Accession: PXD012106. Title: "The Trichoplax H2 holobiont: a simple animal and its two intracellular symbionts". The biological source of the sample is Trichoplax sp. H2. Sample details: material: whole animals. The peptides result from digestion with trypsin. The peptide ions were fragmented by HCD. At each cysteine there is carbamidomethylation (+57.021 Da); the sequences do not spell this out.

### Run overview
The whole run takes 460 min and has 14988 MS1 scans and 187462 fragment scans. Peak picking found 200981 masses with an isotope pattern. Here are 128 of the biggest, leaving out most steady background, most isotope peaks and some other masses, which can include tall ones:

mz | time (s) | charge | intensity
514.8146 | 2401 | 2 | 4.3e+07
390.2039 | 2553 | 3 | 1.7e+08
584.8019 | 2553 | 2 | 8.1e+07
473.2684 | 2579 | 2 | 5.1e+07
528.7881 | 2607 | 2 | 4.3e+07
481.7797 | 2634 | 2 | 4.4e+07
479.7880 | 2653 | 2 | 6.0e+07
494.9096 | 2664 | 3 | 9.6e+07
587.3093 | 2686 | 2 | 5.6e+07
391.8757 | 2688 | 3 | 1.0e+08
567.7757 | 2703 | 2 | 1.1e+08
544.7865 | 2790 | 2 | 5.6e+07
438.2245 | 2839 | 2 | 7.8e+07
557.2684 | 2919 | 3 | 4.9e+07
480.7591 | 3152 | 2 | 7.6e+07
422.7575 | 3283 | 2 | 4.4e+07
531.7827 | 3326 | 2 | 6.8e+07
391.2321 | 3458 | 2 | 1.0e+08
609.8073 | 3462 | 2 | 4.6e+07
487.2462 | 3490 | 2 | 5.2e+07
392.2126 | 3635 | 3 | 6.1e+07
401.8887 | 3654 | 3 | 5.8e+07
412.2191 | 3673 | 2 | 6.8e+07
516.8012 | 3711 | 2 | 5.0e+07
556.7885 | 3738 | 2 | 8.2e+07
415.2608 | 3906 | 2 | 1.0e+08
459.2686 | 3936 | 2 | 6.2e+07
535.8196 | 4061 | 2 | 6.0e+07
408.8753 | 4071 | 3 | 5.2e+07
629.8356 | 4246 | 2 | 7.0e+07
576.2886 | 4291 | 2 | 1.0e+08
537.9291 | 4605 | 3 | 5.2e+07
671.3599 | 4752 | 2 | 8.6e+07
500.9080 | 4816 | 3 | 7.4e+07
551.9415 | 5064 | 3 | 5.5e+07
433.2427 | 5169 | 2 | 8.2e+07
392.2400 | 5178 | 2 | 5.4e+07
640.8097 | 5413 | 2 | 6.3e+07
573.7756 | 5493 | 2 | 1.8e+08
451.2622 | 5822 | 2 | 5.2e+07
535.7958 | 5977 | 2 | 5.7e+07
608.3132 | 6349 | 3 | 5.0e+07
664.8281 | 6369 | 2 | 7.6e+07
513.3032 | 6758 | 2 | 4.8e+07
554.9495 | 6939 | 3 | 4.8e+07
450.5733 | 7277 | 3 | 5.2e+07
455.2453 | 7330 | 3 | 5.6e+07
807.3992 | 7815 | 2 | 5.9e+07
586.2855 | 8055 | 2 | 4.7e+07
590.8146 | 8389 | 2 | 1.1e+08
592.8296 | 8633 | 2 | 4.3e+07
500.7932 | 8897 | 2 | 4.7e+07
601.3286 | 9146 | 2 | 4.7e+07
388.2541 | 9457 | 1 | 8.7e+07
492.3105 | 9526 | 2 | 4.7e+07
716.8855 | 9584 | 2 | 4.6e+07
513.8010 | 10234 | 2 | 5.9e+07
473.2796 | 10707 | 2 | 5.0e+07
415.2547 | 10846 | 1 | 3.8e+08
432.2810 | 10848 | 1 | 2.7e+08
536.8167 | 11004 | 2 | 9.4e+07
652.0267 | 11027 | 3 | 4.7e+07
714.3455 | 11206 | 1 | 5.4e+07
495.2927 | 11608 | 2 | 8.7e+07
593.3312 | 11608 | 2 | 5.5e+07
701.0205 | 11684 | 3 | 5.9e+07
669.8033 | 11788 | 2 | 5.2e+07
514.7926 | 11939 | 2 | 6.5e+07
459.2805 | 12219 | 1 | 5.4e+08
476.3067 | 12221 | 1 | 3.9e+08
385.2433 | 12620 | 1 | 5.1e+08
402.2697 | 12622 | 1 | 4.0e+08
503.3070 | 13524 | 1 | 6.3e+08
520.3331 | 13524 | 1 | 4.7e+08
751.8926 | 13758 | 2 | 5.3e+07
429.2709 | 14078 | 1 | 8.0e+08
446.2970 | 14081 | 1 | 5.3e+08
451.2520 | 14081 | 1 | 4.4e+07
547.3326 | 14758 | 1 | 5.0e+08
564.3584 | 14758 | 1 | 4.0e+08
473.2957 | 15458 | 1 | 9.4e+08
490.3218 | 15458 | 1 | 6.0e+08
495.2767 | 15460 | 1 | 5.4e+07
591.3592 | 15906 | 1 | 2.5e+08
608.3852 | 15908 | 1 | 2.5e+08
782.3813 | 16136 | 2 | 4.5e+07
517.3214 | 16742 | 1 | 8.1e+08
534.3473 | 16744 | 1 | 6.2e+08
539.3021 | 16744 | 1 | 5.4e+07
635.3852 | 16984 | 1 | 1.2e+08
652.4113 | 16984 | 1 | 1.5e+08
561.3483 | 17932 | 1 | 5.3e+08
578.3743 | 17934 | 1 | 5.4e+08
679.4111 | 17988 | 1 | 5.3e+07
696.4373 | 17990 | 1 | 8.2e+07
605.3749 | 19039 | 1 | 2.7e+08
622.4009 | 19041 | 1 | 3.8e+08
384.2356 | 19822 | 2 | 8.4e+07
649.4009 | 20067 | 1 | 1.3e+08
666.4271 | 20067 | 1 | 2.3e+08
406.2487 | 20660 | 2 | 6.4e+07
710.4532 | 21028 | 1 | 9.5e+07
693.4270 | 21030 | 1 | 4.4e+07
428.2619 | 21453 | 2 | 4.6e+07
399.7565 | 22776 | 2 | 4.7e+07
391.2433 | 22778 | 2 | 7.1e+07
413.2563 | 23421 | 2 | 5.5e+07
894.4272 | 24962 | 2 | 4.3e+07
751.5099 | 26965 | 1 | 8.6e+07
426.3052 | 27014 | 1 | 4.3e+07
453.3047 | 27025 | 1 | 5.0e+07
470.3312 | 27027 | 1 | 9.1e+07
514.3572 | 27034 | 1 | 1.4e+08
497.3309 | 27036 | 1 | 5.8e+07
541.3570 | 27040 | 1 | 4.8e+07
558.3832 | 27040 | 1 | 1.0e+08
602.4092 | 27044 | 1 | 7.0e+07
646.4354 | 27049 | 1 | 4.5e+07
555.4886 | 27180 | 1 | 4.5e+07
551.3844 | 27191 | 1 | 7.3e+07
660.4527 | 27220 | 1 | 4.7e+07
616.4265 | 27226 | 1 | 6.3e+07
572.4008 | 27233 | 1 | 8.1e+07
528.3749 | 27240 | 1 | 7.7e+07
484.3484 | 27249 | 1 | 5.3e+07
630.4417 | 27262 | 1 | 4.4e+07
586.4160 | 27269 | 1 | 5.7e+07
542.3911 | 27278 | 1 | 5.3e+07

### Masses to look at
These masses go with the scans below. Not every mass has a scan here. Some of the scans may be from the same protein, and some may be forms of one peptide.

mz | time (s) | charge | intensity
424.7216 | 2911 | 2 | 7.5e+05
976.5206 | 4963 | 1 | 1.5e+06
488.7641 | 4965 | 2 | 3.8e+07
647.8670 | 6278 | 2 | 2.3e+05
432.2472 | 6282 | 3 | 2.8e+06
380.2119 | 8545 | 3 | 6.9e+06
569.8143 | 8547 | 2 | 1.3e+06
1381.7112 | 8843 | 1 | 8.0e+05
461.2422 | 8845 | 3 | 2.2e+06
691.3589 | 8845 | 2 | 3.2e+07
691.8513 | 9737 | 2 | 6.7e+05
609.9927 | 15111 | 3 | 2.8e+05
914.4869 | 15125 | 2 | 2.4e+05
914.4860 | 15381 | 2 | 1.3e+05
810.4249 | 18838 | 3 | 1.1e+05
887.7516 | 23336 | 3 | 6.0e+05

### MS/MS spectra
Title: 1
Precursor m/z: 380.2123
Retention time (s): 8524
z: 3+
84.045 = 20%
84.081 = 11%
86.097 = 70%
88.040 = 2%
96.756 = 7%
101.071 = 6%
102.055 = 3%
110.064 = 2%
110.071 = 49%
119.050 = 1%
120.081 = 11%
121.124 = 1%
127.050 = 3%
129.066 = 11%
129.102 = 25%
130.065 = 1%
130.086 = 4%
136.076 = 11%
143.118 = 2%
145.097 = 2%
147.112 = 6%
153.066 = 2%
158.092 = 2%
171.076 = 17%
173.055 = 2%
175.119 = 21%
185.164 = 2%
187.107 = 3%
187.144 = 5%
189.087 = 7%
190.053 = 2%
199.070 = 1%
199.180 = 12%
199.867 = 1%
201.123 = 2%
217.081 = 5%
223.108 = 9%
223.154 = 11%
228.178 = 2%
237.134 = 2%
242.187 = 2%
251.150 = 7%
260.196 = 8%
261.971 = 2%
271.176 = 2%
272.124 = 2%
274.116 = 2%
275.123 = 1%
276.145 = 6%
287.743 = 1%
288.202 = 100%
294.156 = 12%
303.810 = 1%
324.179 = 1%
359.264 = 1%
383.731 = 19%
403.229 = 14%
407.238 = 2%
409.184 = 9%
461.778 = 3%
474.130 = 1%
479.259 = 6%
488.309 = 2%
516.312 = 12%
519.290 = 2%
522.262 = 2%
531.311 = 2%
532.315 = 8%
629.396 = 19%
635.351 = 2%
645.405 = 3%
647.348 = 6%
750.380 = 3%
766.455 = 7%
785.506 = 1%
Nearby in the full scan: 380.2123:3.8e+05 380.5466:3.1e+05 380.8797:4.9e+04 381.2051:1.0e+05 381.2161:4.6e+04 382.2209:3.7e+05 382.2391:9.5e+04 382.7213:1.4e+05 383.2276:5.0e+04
Annotated peaks: 175.119 -> y1, 288.202 -> y2, 403.229 -> y3, 516.312 -> y4, 629.396 -> y5, 766.455 -> y6, 383.731 -> y6²⁺, 461.778 -> y8²⁺, 519.290 -> y9²⁺, 217.081 -> b2, 158.092 -> y1-NH3, 271.176 -> y2-NH3, 199.070 -> b2-H2O, 189.087 -> a2, 173.055 -> int(DG), 223.154 -> int(HI-CO), 237.134 -> int(VH), 251.150 -> int(HI), 272.124 -> int(DGV), 294.156 -> int(GVH), 407.238 -> int(GVHI), 409.184 -> int(DGVH), 479.259 -> int(HIID), 86.097 -> L/I immonium, 88.040 -> D immonium, 110.071 -> H immonium
Top hit: TDGVHIIDLR
Posterior probability: 99%
From: Small ribosomal subunit protein uS2 (TRIADDRAFT_49917, B3RPX6, Trichoplax adhaerens)

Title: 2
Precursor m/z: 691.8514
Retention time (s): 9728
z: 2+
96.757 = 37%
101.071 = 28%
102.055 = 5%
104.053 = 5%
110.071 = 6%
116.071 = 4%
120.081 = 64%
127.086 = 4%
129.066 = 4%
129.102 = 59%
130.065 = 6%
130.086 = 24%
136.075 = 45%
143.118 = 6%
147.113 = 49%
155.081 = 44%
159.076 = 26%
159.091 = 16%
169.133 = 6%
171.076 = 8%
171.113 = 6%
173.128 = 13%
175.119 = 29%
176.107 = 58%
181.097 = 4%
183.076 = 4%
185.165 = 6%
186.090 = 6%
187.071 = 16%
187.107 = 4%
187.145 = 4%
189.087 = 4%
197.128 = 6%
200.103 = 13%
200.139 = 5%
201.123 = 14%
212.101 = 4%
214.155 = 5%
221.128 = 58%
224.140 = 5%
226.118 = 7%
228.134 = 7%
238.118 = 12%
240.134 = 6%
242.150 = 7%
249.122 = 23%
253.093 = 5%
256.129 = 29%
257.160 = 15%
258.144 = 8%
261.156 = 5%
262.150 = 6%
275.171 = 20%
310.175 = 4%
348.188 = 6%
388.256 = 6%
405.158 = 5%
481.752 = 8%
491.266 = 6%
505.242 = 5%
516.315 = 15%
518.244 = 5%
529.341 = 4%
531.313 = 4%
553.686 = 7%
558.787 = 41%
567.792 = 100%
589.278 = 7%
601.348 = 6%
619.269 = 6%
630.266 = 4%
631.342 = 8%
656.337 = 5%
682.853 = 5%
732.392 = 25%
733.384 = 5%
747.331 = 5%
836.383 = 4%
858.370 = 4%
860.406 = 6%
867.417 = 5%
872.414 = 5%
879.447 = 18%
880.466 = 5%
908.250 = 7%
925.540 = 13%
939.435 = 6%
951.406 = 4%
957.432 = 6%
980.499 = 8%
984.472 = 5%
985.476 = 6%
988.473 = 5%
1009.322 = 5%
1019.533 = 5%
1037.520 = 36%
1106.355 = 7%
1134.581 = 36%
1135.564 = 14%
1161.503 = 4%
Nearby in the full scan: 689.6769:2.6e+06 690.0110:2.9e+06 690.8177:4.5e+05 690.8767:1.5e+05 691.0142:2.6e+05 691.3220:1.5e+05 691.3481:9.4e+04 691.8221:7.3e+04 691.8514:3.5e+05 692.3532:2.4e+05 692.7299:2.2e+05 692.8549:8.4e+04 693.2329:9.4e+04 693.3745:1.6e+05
Annotated peaks: 147.113 -> y1, 275.171 -> y2, 388.256 -> y3, 516.315 -> y4, 631.342 -> y5, 732.392 -> y6, 879.447 -> y7, 980.499 -> y8, 1037.520 -> y9, 1134.581 -> y10, 567.792 -> y10²⁺, 249.122 -> b2, 129.102 -> y1-H2O, 130.086 -> y1-NH3, 257.160 -> y2-H2O, 258.144 -> y2-NH3, 481.752 -> y8-H2O²⁺, 1019.533 -> y9-H2O, 558.787 -> y10-H2O²⁺, 221.128 -> a2, 682.853 -> parent-H2O²⁺, 127.086 -> int(PG-CO), 155.081 -> int(PG), 159.076 -> int(GT), 214.155 -> int(QI-CO), 238.118 -> int(TPG-H2O), 242.150 -> int(QI), 256.129 -> int(TPG), 619.269 -> int(PGTFTN[Deamidated]), 101.071 -> Q immonium, 120.081 -> F immonium
Top hit: FTPGTFTN[Deamidated]QIQK
Posterior probability: 98%
From: Small ribosomal subunit protein uS2 (TRIADDRAFT_49917, B3RPX6, Trichoplax adhaerens)

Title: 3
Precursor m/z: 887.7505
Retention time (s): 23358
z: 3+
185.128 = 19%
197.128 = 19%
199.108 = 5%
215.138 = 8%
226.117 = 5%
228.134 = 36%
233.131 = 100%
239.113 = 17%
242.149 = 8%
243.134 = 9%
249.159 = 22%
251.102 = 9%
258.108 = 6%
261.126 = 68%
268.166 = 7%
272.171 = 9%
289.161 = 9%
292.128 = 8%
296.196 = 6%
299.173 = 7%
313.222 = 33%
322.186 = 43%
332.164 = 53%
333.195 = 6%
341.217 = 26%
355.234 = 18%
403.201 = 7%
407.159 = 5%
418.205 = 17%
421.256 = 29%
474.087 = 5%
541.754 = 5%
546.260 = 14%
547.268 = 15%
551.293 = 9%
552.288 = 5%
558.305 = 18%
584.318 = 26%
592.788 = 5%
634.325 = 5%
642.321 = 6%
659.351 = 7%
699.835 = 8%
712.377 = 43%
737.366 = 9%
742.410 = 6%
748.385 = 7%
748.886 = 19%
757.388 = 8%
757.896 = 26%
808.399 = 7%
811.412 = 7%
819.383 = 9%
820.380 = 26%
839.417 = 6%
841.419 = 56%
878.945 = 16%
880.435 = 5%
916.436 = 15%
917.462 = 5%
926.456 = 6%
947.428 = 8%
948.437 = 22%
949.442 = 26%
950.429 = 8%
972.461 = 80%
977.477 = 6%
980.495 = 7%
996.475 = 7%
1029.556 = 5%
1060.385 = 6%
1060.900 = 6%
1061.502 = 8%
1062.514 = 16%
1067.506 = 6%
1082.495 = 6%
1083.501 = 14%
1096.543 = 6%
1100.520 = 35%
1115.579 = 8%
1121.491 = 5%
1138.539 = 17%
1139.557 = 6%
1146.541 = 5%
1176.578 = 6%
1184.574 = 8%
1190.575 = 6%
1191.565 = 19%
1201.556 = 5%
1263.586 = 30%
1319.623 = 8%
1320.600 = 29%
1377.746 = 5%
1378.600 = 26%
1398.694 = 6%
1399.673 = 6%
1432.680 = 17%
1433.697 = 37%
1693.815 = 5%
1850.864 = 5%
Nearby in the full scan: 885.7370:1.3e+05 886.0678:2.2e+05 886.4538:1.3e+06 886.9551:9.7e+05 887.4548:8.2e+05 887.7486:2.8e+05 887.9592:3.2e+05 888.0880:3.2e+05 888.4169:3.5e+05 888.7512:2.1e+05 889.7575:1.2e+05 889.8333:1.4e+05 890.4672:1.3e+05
Annotated peaks: 322.186 -> y2, 421.256 -> y3, 584.318 -> y4, 712.377 -> y5, 841.419 -> y6, 972.461 -> y7, 1100.520 -> y8, 1263.586 -> y9, 1378.600 -> y10, 261.126 -> b2, 332.164 -> b3, 403.201 -> b4, 811.412 -> b8, 1184.574 -> b12, 592.788 -> b12²⁺, 642.321 -> b13²⁺, 699.835 -> b14²⁺, 1083.501 -> y8-NH3, 541.754 -> y8-H2O²⁺, 197.128 -> b2-CH4SO, 268.166 -> b3-CH4SO, 233.131 -> a2, 185.128 -> int(LA), 258.108 -> int(EQ), 292.128 -> int(YQ), 407.159 -> int(DYQ)
Top hit: M[Oxidation]LAASAHLGTTNVDYQMEQYVFR
Posterior probability: 99%
From: Small ribosomal subunit protein uS2 (TRIADDRAFT_49917, B3RPX6, Trichoplax adhaerens)
Likely co-fragmented peptide: VAGILEEIQCLQENR [z=2] - 228.134 -> b3, 289.161 -> y2, 341.217 -> b4, 418.205 -> y3, 546.260 -> y4, 659.351 -> y5, 819.383 -> y6

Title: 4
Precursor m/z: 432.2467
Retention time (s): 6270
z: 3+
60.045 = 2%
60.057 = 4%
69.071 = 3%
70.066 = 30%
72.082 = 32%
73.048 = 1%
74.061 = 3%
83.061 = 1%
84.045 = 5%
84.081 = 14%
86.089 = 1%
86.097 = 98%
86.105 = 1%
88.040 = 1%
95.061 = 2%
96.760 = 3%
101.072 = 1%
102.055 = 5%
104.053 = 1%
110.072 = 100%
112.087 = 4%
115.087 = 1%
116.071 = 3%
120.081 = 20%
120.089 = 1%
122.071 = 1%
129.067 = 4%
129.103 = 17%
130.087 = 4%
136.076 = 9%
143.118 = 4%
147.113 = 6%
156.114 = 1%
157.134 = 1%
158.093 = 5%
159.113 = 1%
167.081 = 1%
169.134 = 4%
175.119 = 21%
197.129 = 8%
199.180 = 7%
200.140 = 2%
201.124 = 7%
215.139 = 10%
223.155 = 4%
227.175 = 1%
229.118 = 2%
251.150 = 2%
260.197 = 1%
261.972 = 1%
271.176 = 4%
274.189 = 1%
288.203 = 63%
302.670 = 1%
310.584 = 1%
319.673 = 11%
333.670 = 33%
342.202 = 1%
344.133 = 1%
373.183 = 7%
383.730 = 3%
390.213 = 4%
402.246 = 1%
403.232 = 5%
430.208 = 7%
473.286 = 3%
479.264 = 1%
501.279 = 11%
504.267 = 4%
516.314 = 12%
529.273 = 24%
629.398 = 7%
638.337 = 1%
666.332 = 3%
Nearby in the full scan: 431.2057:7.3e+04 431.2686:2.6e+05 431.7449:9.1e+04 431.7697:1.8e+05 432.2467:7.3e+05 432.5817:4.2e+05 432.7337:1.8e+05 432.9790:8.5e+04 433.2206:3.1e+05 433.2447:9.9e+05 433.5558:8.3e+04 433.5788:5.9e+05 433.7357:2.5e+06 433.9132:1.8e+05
Compared with scan 1, the neutral mass is about 156.10 Da heavier. Shared peaks include that scan's y1, y2, y3, y4, y5 and y6²⁺. Moved by the same mass: that scan's b2 to 373.183 (b3 here).
Annotated peaks: 175.119 -> y1, 288.203 -> y2, 403.232 -> y3, 516.314 -> y4, 629.398 -> y5, 383.730 -> y6²⁺, 373.183 -> b3, 430.208 -> b4, 529.273 -> b5, 666.332 -> b6, 333.670 -> b6²⁺, 390.213 -> b7²⁺, 504.267 -> b9²⁺, 158.093 -> y1-NH3, 271.176 -> y2-NH3, 501.279 -> a5, 638.337 -> a6, 199.180 -> int(II-CO), 201.124 -> int(ID-CO), 223.155 -> int(HI-CO), 227.175 -> int(II), 229.118 -> int(ID), 251.150 -> int(HI), 342.202 -> int(IID), 479.264 -> int(HIID), 72.082 -> V immonium, 74.061 -> T immonium, 86.097 -> L/I immonium, 88.040 -> D immonium, 110.072 -> H immonium, 112.087 -> R-NH3 immonium
Top hit: RTDGVHIIDLR
Posterior probability: 99%
From: Small ribosomal subunit protein uS2 (TRIADDRAFT_49917, B3RPX6, Trichoplax adhaerens)

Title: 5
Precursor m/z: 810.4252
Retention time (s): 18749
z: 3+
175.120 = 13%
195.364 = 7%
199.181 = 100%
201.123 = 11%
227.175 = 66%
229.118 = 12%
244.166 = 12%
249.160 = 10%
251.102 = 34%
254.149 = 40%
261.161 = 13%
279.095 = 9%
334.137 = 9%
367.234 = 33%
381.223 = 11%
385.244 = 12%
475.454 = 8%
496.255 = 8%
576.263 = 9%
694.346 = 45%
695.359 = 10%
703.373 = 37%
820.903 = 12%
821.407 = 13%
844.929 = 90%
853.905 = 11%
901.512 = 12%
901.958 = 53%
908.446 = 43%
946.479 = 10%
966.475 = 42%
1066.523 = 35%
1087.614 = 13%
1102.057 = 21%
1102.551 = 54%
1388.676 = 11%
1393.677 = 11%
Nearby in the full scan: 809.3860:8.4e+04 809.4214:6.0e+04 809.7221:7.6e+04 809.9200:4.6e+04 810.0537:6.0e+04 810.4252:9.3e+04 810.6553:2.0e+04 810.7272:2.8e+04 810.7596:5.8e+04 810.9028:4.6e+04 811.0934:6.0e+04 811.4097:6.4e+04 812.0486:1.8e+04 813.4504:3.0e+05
Annotated peaks: 175.120 -> y1, 703.373 -> y12²⁺, 844.929 -> y15²⁺, 901.958 -> y16²⁺, 966.475 -> y17²⁺, 1066.523 -> y19²⁺, 1102.057 -> y20²⁺, 227.175 -> b2, 385.244 -> b4, 367.234 -> b4-H2O, 199.181 -> a2, 201.123 -> int(SI), 1102.551 -> y20²⁺ 13C
Top hit: IIASIENPADVCVLSARPYGQR
Posterior probability: 90%
From: Small ribosomal subunit protein uS2 (TRIADDRAFT_49917, B3RPX6, Trichoplax adhaerens)

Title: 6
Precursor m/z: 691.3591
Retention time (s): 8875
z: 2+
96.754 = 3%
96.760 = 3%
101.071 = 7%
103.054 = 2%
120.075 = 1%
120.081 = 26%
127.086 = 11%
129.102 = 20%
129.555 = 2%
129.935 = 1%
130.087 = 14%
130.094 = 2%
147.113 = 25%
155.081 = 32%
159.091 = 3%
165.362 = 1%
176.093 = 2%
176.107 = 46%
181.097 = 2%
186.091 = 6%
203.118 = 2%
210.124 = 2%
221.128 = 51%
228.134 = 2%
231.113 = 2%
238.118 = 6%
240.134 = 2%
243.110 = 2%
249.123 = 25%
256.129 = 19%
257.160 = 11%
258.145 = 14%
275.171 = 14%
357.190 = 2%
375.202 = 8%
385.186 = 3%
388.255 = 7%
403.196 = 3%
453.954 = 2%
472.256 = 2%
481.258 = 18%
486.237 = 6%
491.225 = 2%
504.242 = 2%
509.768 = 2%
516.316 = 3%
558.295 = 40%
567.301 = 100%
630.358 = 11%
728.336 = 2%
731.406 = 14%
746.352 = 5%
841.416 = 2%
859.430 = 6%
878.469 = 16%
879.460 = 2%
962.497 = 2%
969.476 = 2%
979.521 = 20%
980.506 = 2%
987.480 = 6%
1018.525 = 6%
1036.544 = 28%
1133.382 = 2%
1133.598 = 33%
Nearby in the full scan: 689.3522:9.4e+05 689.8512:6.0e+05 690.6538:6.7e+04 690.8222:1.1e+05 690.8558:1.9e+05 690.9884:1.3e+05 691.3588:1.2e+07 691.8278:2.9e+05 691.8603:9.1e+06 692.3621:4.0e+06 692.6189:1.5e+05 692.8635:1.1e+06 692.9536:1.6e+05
Against scan 2, this peptide measures about 0.98 Da lighter. Recurring here: scan 2's b2, y1, y2, y3 and y4. Shifted by that mass: scan 2's y5 to 630.358, y6 to 731.406, y7 to 878.469, y8 to 979.521, y9 to 1036.544.
Annotated peaks: 147.113 -> y1, 275.171 -> y2, 388.255 -> y3, 516.316 -> y4, 630.358 -> y5, 731.406 -> y6, 878.469 -> y7, 979.521 -> y8, 1036.544 -> y9, 1133.598 -> y10, 567.301 -> y10²⁺, 249.123 -> b2, 403.196 -> b4, 504.242 -> b5, 129.102 -> y1-H2O, 130.087 -> y1-NH3, 257.160 -> y2-H2O, 258.145 -> y2-NH3, 962.497 -> y8-NH3, 481.258 -> y8-H2O²⁺, 1018.525 -> y9-H2O, 509.768 -> y9-H2O²⁺, 558.295 -> y10-H2O²⁺, 231.113 -> b2-H2O, 385.186 -> b4-H2O, 486.237 -> b5-H2O, 221.128 -> a2, 375.202 -> a4, 127.086 -> int(PG-CO), 155.081 -> int(PG), 238.118 -> int(TPG-H2O), 243.110 -> int(NQ), 256.129 -> int(TPG), 491.225 -> int(FTNQ), 101.071 -> Q immonium, 120.081 -> F immonium
Top hit: FTPGTFTNQIQK
Posterior probability: 99%
From: Small ribosomal subunit protein uS2 (TRIADDRAFT_49917, B3RPX6, Trichoplax adhaerens)

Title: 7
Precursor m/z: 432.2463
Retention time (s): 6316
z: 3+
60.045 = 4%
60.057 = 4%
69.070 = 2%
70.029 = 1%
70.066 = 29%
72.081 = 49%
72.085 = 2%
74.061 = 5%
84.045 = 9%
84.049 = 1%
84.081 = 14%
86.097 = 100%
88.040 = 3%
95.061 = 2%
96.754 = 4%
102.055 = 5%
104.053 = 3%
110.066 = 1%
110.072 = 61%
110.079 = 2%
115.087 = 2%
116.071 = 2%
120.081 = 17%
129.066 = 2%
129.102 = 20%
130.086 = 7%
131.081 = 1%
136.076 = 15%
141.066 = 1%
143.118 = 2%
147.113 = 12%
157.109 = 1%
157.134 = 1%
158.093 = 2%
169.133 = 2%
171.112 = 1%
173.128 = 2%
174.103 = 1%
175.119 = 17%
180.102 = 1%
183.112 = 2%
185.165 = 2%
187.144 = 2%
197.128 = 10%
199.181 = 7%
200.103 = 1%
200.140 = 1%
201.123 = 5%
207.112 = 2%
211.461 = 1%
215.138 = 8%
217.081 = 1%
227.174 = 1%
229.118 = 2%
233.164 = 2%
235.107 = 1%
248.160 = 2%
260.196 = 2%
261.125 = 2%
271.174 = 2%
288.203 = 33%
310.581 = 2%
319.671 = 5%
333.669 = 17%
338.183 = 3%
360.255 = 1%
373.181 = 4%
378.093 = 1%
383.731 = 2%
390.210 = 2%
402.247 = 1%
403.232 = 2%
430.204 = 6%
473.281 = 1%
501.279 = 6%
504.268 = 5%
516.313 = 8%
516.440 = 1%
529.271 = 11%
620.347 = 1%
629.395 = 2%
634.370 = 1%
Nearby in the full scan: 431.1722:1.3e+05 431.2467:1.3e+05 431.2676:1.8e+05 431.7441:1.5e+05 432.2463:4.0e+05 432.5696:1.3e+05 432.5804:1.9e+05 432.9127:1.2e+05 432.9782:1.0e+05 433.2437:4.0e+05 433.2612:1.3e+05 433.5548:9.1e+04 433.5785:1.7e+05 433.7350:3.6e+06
The same precursor as scan 4. Shared peaks include that scan's b7²⁺, b9²⁺, y1, y2, y3, y4, y5 and y6²⁺.
Annotated peaks: 175.119 -> y1, 288.203 -> y2, 403.232 -> y3, 516.313 -> y4, 629.395 -> y5, 383.731 -> y6²⁺, 373.181 -> b3, 430.204 -> b4, 529.271 -> b5, 333.669 -> b6²⁺, 390.210 -> b7²⁺, 504.268 -> b9²⁺, 157.109 -> y1-H2O, 158.093 -> y1-NH3, 271.174 -> y2-NH3, 501.279 -> a5, 199.181 -> int(II-CO), 201.123 -> int(ID-CO), 217.081 -> int(TD), 227.174 -> int(II), 229.118 -> int(ID), 72.081 -> V immonium, 74.061 -> T immonium, 86.097 -> L/I immonium, 88.040 -> D immonium, 110.072 -> H immonium
Top hit: RTDGVHIIDLR
Posterior probability: 99%
From: Small ribosomal subunit protein uS2 (TRIADDRAFT_49917, B3RPX6, Trichoplax adhaerens)

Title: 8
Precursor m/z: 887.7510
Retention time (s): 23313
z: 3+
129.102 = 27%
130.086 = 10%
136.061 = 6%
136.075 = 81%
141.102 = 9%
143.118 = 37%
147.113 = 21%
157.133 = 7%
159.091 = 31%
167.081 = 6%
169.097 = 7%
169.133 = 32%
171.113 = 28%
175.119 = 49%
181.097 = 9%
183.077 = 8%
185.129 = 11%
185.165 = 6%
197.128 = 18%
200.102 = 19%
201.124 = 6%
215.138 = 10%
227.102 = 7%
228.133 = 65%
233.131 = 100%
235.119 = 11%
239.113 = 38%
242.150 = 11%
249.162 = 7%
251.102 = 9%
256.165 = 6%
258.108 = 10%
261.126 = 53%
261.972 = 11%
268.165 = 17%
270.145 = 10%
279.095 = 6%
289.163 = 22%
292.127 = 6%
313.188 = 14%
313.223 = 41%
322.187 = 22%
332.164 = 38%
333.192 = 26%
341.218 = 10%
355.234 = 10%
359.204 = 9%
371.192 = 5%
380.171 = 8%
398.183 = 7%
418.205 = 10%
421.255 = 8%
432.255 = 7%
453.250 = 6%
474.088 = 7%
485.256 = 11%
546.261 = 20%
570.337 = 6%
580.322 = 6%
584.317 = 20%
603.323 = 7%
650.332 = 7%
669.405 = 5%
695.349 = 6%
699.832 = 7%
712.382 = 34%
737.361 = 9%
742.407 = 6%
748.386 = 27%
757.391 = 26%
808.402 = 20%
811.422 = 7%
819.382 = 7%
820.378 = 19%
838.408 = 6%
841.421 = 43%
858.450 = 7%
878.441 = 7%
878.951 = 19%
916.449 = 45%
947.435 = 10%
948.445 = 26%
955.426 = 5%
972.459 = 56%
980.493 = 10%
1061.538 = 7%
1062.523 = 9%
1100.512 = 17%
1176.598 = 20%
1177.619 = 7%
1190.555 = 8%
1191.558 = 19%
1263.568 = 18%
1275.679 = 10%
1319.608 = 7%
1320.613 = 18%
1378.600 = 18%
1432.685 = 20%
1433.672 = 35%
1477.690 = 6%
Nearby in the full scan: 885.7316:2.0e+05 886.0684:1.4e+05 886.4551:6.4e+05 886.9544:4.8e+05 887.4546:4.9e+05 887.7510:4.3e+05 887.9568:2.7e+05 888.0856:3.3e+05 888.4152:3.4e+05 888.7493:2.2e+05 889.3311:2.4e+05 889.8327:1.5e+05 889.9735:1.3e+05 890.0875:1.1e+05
The same precursor as scan 3. Shared peaks include scan 3's y3, y4, y5, y6, y7, y8, y9 and y10.
Annotated peaks: 175.119 -> y1, 322.187 -> y2, 421.255 -> y3, 584.317 -> y4, 712.382 -> y5, 841.421 -> y6, 972.459 -> y7, 1100.512 -> y8, 1263.568 -> y9, 1378.600 -> y10, 1477.690 -> y11, 261.126 -> b2, 332.164 -> b3, 811.422 -> b8, 699.832 -> b14²⁺, 695.349 -> y5-NH3, 955.426 -> y7-NH3, 197.128 -> b2-CH4SO, 268.165 -> b3-CH4SO, 233.131 -> a2, 256.165 -> int(LAA), 136.075 -> Y immonium
Top hit: M[Oxidation]LAASAHLGTTNVDYQMEQYVFR
Posterior probability: 99%
From: Small ribosomal subunit protein uS2 (TRIADDRAFT_49917, B3RPX6, Trichoplax adhaerens)
Likely co-fragmented peptide: VAGILEEIQCLQENR [z=2] - 171.113 -> b2, 228.133 -> b3, 289.163 -> y2, 341.218 -> b4, 418.205 -> y3, 546.261 -> y4, 819.382 -> y6, 947.435 -> y7

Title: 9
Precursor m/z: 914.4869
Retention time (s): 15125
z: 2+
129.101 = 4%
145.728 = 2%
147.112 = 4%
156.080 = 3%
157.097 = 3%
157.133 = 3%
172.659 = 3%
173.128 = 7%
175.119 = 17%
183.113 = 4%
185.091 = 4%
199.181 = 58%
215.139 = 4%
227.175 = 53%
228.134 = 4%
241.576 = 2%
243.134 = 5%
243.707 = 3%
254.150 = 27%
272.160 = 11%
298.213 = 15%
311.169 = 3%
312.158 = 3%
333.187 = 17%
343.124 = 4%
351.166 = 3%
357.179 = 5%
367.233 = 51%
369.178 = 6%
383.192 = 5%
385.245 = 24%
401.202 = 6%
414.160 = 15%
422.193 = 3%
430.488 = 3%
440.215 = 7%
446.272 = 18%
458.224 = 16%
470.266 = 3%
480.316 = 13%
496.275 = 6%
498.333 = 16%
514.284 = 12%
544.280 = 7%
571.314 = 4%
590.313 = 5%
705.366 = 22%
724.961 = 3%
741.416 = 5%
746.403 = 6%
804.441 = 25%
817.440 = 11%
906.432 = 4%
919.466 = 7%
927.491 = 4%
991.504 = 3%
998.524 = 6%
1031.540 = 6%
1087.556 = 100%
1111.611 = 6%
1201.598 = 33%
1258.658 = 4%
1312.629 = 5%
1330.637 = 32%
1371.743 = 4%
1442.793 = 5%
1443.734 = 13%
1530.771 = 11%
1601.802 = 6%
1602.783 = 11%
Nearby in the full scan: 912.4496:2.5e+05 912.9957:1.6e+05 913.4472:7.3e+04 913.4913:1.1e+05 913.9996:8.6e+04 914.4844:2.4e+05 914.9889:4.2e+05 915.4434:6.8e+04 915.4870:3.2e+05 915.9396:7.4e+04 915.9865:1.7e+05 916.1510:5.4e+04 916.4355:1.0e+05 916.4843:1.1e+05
Against scan 5, the neutral mass is about 601.29 Da lighter. The peaks in common include that scan's b2, b4 and y1. Moved by the same mass, divided by the ion's charge: scan 5's y15²⁺ to 544.280 (y10²⁺ here).
Annotated peaks: 175.119 -> y1, 333.187 -> y3, 446.272 -> y4, 705.366 -> y6, 804.441 -> y7, 919.466 -> y8, 1087.556 -> y10, 544.280 -> y10²⁺, 1201.598 -> y11, 1330.637 -> y12, 1443.734 -> y13, 1530.771 -> y14, 1601.802 -> y15, 227.175 -> b2, 298.213 -> b3, 385.245 -> b4, 498.333 -> b5, 741.416 -> b7, 1312.629 -> y12-H2O, 367.233 -> b4-H2O, 480.316 -> b5-H2O, 199.181 -> a2, 215.139 -> int(IE-CO), 243.134 -> int(IE), 254.150 -> int(IAS-H2O), 272.160 -> int(IAS), 357.179 -> int(IEN), 383.192 -> int(PADV), 401.202 -> int(ASIE)
Top hit: IIASIENPADVCVLSAR
Posterior probability: 99%
From: Small ribosomal subunit protein uS2 (TRIADDRAFT_49917, B3RPX6, Trichoplax adhaerens)

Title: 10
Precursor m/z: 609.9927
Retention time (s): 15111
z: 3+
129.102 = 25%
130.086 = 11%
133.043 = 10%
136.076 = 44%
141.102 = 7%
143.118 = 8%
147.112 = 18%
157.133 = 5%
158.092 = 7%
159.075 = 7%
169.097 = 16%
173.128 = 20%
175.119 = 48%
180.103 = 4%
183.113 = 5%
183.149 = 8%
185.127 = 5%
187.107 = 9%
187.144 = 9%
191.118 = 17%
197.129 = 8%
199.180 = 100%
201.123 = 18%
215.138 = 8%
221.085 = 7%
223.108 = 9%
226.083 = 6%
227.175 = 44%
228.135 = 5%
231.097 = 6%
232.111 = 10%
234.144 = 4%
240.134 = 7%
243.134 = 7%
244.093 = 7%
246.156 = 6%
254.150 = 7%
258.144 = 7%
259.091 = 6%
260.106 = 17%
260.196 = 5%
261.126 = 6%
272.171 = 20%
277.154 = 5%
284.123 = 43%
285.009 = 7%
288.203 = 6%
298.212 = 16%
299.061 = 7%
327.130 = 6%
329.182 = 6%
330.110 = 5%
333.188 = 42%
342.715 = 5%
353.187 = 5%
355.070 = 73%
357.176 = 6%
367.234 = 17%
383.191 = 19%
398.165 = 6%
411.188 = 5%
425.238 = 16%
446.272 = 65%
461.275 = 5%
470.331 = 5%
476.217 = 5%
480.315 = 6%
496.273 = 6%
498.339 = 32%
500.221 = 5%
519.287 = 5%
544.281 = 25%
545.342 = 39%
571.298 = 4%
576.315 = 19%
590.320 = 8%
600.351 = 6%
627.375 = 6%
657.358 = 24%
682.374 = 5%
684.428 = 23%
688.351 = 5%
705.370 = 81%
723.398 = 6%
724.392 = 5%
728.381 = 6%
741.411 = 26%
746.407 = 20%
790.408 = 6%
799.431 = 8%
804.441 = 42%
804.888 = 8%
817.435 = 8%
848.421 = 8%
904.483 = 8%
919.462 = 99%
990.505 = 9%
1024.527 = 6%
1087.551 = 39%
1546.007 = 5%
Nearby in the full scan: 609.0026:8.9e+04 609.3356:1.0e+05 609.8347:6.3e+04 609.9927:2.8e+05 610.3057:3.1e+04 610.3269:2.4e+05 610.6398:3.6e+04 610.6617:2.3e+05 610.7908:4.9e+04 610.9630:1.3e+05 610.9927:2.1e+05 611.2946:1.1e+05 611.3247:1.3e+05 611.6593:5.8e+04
Same neutral mass as scan 9, at another charge and at about the same time. The peaks in common include that scan's y1, y3, y4, y6, y7, y8, y10 and y10²⁺.
Annotated peaks: 175.119 -> y1, 246.156 -> y2, 333.188 -> y3, 446.272 -> y4, 545.342 -> y5, 705.370 -> y6, 353.187 -> y6²⁺, 804.441 -> y7, 919.462 -> y8, 990.505 -> y9, 1087.551 -> y10, 544.281 -> y10²⁺, 227.175 -> b2, 298.212 -> b3, 627.375 -> b6, 741.411 -> b7, 1024.527 -> b10, 158.092 -> y1-NH3, 688.351 -> y6-NH3, 367.234 -> b4-H2O, 480.315 -> b5-H2O, 723.398 -> b7-H2O, 724.392 -> b7-NH3, 199.180 -> a2, 141.102 -> int(PA-CO), 157.133 -> int(IA-CO), 159.075 -> int(AS), 169.097 -> int(PA), 173.128 -> int(SI-CO), 183.113 -> int(SI-H2O), 185.127 -> int(IA), 201.123 -> int(SI), 215.138 -> int(IE-CO), 226.083 -> int(EN-H2O), 232.111 -> int(VC-CO), 243.134 -> int(IE), 244.093 -> int(EN), 260.106 -> int(VC), 284.123 -> int(PAD), 357.176 -> int(IEN), 383.191 -> int(PADV), 398.165 -> int(NPAD), 133.043 -> C(cam) immonium
Top hit: IIASIENPADVCVLSAR
Posterior probability: 99%
From: Small ribosomal subunit protein uS2 (TRIADDRAFT_49917, B3RPX6, Trichoplax adhaerens)

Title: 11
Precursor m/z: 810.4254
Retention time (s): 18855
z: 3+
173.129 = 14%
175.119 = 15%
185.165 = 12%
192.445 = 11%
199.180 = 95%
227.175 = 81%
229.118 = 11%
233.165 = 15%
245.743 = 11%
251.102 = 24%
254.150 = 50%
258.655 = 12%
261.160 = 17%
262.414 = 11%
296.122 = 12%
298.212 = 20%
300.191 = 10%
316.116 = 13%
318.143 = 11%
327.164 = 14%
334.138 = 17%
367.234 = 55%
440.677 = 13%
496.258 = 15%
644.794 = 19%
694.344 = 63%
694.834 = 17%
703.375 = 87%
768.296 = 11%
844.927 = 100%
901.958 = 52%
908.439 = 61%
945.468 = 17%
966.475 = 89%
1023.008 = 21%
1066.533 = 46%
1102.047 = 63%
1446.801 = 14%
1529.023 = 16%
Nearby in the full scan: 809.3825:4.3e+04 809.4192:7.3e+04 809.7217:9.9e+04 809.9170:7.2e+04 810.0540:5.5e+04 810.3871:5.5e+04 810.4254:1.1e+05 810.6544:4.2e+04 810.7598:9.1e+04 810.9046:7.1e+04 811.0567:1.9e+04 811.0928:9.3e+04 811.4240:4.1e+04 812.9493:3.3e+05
The same precursor as scan 5, but 2 min later. Recurring here: scan 5's b2, y1, y12²⁺, y15²⁺, y16²⁺, y17²⁺, y19²⁺ and y20²⁺.
Annotated peaks: 175.119 -> y1, 703.375 -> y12²⁺, 844.927 -> y15²⁺, 901.958 -> y16²⁺, 966.475 -> y17²⁺, 1023.008 -> y18²⁺, 1066.533 -> y19²⁺, 1102.047 -> y20²⁺, 227.175 -> b2, 298.212 -> b3, 367.234 -> b4-H2O, 199.180 -> a2, 300.191 -> int(VLS), 318.143 -> int(PYG)
Top hit: IIASIENPADVCVLSARPYGQR
Posterior probability: 90%
From: Small ribosomal subunit protein uS2 (TRIADDRAFT_49917, B3RPX6, Trichoplax adhaerens)

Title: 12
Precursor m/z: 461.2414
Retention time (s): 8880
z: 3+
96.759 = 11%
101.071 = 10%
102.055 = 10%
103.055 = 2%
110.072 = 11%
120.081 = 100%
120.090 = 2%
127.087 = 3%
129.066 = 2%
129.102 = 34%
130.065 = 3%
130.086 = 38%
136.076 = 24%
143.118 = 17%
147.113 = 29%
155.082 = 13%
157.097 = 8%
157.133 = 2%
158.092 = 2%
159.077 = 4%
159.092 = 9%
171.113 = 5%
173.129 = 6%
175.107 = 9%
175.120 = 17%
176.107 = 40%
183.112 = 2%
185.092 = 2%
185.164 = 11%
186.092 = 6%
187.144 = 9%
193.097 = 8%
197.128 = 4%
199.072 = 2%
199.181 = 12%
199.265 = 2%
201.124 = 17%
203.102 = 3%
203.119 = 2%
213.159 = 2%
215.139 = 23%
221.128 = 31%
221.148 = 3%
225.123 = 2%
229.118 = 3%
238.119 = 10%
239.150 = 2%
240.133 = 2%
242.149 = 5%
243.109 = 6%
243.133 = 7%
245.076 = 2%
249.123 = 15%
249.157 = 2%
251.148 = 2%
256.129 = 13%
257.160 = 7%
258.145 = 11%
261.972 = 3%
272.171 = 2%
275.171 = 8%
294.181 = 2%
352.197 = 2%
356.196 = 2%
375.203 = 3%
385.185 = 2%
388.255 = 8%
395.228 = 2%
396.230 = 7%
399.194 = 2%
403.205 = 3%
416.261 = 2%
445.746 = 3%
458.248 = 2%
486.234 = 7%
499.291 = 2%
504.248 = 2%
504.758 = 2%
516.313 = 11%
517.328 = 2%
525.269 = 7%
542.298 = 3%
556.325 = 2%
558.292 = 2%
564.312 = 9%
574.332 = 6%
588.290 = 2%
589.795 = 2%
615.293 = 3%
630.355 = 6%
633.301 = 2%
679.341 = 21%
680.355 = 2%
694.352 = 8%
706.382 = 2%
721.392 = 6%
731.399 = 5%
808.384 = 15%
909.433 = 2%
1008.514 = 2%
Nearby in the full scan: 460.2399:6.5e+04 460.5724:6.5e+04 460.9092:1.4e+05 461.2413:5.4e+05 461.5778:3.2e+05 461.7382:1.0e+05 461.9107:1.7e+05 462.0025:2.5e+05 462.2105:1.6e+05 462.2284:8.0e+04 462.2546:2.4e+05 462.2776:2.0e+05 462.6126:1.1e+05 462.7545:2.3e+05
The same neutral mass as scan 6, in a different charge state and at about the same time. Recurring here: scan 6's b2, b5, y1, y2, y3, y4, y5 and y6.
Annotated peaks: 147.113 -> y1, 275.171 -> y2, 388.255 -> y3, 516.313 -> y4, 630.355 -> y5, 731.399 -> y6, 249.123 -> b2, 504.248 -> b5, 129.102 -> y1-H2O, 130.086 -> y1-NH3, 257.160 -> y2-H2O, 258.145 -> y2-NH3, 499.291 -> y4-NH3, 558.292 -> y10-H2O²⁺, 385.185 -> b4-H2O, 486.234 -> b5-H2O, 633.301 -> b6-H2O, 221.128 -> a2, 238.119 -> int(TPG-H2O), 256.129 -> int(TPG), 101.071 -> Q immonium, 120.081 -> F immonium
Top hit: FTPGTFTNQIQK
Posterior probability: 99%
From: Small ribosomal subunit protein uS2 (TRIADDRAFT_49917, B3RPX6, Trichoplax adhaerens)

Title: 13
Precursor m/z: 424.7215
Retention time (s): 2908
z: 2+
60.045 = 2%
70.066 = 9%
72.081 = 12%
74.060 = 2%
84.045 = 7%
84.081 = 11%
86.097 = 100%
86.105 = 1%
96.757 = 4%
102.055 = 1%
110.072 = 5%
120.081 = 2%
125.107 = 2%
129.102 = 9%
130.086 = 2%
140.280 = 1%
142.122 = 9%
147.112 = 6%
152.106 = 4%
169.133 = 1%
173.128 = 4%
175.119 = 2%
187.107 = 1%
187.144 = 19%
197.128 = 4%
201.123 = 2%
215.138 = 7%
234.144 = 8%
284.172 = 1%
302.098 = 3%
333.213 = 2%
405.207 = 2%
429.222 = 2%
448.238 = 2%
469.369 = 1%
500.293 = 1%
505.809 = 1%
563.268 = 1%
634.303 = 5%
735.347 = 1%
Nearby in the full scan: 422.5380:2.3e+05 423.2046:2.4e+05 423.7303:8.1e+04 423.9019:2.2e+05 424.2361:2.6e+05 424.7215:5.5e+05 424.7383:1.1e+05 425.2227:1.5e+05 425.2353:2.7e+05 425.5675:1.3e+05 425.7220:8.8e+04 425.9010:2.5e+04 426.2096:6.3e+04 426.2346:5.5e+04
Annotated peaks: 147.112 -> y1, 234.144 -> y2, 333.213 -> y3, 448.238 -> y4, 563.268 -> y5, 634.303 -> y6, 735.347 -> y7, 215.138 -> b2, 129.102 -> y1-H2O, 130.086 -> y1-NH3, 197.128 -> b2-H2O, 187.144 -> a2, 187.107 -> int(VS), 302.098 -> int(ADD), 60.045 -> S immonium, 72.081 -> V immonium, 74.060 -> T immonium, 84.081 -> K-NH3 immonium, 86.097 -> L/I immonium
Top hit: LTADDVSK
Posterior probability: 99%
From: Small ribosomal subunit protein uS2 (TRIADDRAFT_49917, B3RPX6, Trichoplax adhaerens)

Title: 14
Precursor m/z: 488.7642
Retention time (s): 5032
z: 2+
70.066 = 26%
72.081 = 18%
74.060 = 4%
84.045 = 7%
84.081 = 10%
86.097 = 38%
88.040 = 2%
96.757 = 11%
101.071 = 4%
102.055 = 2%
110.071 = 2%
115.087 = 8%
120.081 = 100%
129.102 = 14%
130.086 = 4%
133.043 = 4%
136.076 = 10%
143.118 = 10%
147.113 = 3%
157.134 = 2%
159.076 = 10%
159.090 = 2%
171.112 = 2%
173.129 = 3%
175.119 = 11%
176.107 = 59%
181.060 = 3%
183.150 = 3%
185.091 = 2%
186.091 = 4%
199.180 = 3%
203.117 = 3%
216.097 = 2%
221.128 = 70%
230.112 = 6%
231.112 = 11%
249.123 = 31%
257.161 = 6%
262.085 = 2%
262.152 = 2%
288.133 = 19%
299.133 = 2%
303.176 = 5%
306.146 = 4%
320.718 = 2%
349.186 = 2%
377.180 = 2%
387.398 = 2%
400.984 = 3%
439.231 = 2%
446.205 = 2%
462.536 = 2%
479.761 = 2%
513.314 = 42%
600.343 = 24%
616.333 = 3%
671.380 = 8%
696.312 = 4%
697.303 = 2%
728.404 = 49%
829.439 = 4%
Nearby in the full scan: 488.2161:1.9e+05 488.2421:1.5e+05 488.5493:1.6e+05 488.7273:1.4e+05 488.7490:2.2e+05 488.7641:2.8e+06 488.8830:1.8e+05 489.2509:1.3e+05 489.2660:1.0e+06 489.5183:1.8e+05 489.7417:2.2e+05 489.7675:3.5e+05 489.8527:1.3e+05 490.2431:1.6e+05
Annotated peaks: 175.119 -> y1, 303.176 -> y3, 513.314 -> y5, 257.161 -> y5²⁺, 600.343 -> y6, 671.380 -> y7, 728.404 -> y8, 829.439 -> y9, 249.123 -> b2, 306.146 -> b3, 377.180 -> b4, 231.112 -> b2-H2O, 288.133 -> b3-H2O, 446.205 -> b5-H2O, 221.128 -> a2, 349.186 -> a4, 479.761 -> parent-H2O²⁺, 159.076 -> int(TG), 185.091 -> int(SP), 216.097 -> int(GAS), 230.112 -> int(TGA), 70.066 -> P immonium, 74.060 -> T immonium, 86.097 -> L/I immonium, 120.081 -> F immonium
Top hit: FTGASPIAGR
Posterior probability: 99%
From: Small ribosomal subunit protein uS2 (TRIADDRAFT_49917, B3RPX6, Trichoplax adhaerens)

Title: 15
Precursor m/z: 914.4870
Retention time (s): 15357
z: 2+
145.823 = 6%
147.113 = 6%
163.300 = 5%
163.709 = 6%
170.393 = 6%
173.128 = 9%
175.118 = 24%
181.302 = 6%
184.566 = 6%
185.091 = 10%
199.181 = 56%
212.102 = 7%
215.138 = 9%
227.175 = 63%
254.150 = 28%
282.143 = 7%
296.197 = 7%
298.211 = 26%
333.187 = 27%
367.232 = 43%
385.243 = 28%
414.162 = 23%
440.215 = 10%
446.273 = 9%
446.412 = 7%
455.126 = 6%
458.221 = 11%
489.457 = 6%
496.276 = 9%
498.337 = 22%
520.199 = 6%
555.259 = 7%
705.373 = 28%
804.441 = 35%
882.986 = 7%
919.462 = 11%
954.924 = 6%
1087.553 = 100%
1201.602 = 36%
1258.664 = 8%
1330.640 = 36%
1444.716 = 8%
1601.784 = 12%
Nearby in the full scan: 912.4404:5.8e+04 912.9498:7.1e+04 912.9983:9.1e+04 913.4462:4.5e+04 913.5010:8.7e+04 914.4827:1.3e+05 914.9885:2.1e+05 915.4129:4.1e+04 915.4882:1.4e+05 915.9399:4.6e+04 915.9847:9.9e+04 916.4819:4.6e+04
Same precursor as scan 9, but 4 min later. Shared peaks include that scan's y4, y6, y7, y8, y10, y11, y12 and y15.
Annotated peaks: 175.118 -> y1, 333.187 -> y3, 446.273 -> y4, 705.373 -> y6, 804.441 -> y7, 919.462 -> y8, 1087.553 -> y10, 1201.602 -> y11, 1330.640 -> y12, 1601.784 -> y15, 227.175 -> b2, 298.211 -> b3, 385.243 -> b4, 498.337 -> b5, 367.232 -> b4-H2O, 199.181 -> a2, 212.102 -> int(NP)
Top hit: IIASIENPADVCVLSAR
Posterior probability: 99%
From: Small ribosomal subunit protein uS2 (TRIADDRAFT_49917, B3RPX6, Trichoplax adhaerens)

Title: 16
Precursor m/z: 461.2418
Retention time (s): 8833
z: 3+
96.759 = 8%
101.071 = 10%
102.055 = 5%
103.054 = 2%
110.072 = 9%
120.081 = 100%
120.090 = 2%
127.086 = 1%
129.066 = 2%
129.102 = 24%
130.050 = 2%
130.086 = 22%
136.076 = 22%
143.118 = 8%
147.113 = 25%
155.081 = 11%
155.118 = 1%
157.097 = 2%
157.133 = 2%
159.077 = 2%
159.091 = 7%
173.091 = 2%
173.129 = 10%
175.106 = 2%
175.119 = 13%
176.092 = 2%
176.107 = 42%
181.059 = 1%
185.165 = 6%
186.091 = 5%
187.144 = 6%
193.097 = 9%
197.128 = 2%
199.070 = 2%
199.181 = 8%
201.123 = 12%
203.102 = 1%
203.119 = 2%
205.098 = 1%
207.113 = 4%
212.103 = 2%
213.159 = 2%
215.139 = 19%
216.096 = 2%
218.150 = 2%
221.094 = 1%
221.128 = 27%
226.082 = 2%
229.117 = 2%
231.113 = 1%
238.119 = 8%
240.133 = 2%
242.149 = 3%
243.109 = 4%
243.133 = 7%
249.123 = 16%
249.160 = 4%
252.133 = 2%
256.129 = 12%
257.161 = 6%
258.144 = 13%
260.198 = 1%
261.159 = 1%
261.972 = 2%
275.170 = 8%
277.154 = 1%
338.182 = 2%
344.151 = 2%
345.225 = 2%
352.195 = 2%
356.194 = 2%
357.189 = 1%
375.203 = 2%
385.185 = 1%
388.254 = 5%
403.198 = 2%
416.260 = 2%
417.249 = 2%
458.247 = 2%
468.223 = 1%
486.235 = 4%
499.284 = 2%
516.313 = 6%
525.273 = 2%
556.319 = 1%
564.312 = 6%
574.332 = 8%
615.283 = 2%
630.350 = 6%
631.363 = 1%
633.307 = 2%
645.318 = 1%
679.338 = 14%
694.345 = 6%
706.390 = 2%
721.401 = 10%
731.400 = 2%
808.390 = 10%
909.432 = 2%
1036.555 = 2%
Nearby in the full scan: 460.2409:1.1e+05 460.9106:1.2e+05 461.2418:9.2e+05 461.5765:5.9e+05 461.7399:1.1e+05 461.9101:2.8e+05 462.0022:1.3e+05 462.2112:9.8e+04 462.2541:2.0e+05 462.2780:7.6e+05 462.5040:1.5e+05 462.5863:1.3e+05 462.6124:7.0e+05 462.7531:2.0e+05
The same neutral mass as scan 6, in a different charge state. The peaks in common include that scan's b4, y1, y2, y3, y4, y5, y6 and y9.
Annotated peaks: 147.113 -> y1, 275.170 -> y2, 388.254 -> y3, 516.313 -> y4, 630.350 -> y5, 731.400 -> y6, 1036.555 -> y9, 249.123 -> b2, 403.198 -> b4, 129.102 -> y1-H2O, 130.086 -> y1-NH3, 257.161 -> y2-H2O, 258.144 -> y2-NH3, 499.284 -> y4-NH3, 231.113 -> b2-H2O, 385.185 -> b4-H2O, 486.235 -> b5-H2O, 633.307 -> b6-H2O, 221.128 -> a2, 375.203 -> a4, 238.119 -> int(TPG-H2O), 256.129 -> int(TPG), 356.194 -> int(NQI), 101.071 -> Q immonium, 120.081 -> F immonium
Top hit: FTPGTFTNQIQK
Posterior probability: 99%
From: Small ribosomal subunit protein uS2 (TRIADDRAFT_49917, B3RPX6, Trichoplax adhaerens)

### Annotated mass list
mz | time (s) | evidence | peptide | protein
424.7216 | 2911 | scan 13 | LTADDVSK | TRIADDRAFT_49917
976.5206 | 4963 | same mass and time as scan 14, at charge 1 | FTGASPIAGR | TRIADDRAFT_49917
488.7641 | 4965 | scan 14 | FTGASPIAGR | TRIADDRAFT_49917
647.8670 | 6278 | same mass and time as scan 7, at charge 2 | RTDGVHIIDLR | TRIADDRAFT_49917
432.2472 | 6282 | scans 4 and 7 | RTDGVHIIDLR | TRIADDRAFT_49917
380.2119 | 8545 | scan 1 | TDGVHIIDLR | TRIADDRAFT_49917
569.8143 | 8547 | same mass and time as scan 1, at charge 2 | TDGVHIIDLR | TRIADDRAFT_49917
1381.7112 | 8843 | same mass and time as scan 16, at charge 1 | FTPGTFTNQIQK | TRIADDRAFT_49917
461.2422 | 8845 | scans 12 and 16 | FTPGTFTNQIQK | TRIADDRAFT_49917
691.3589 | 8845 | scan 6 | FTPGTFTNQIQK | TRIADDRAFT_49917
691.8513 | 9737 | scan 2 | FTPGTFTN[Deamidated]QIQK | TRIADDRAFT_49917
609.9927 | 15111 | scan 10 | IIASIENPADVCVLSAR | TRIADDRAFT_49917
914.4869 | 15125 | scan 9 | IIASIENPADVCVLSAR | TRIADDRAFT_49917
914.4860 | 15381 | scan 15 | IIASIENPADVCVLSAR | TRIADDRAFT_49917
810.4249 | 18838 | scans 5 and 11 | IIASIENPADVCVLSARPYGQR | TRIADDRAFT_49917
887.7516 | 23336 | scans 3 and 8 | M[Oxidation]LAASAHLGTTNVDYQMEQYVFR | TRIADDRAFT_49917

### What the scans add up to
- Scans 1, 2, 3, 4, 5, 6, 7, 8, 9, 10, 11, 12, 13, 14, 15 and 16: 8 peptides of Small ribosomal subunit protein uS2 (TRIADDRAFT_49917, B3RPX6, Trichoplax adhaerens). These scans cover residues 10-40, 42-52, 64-85 and 93-114 of its 286 residues.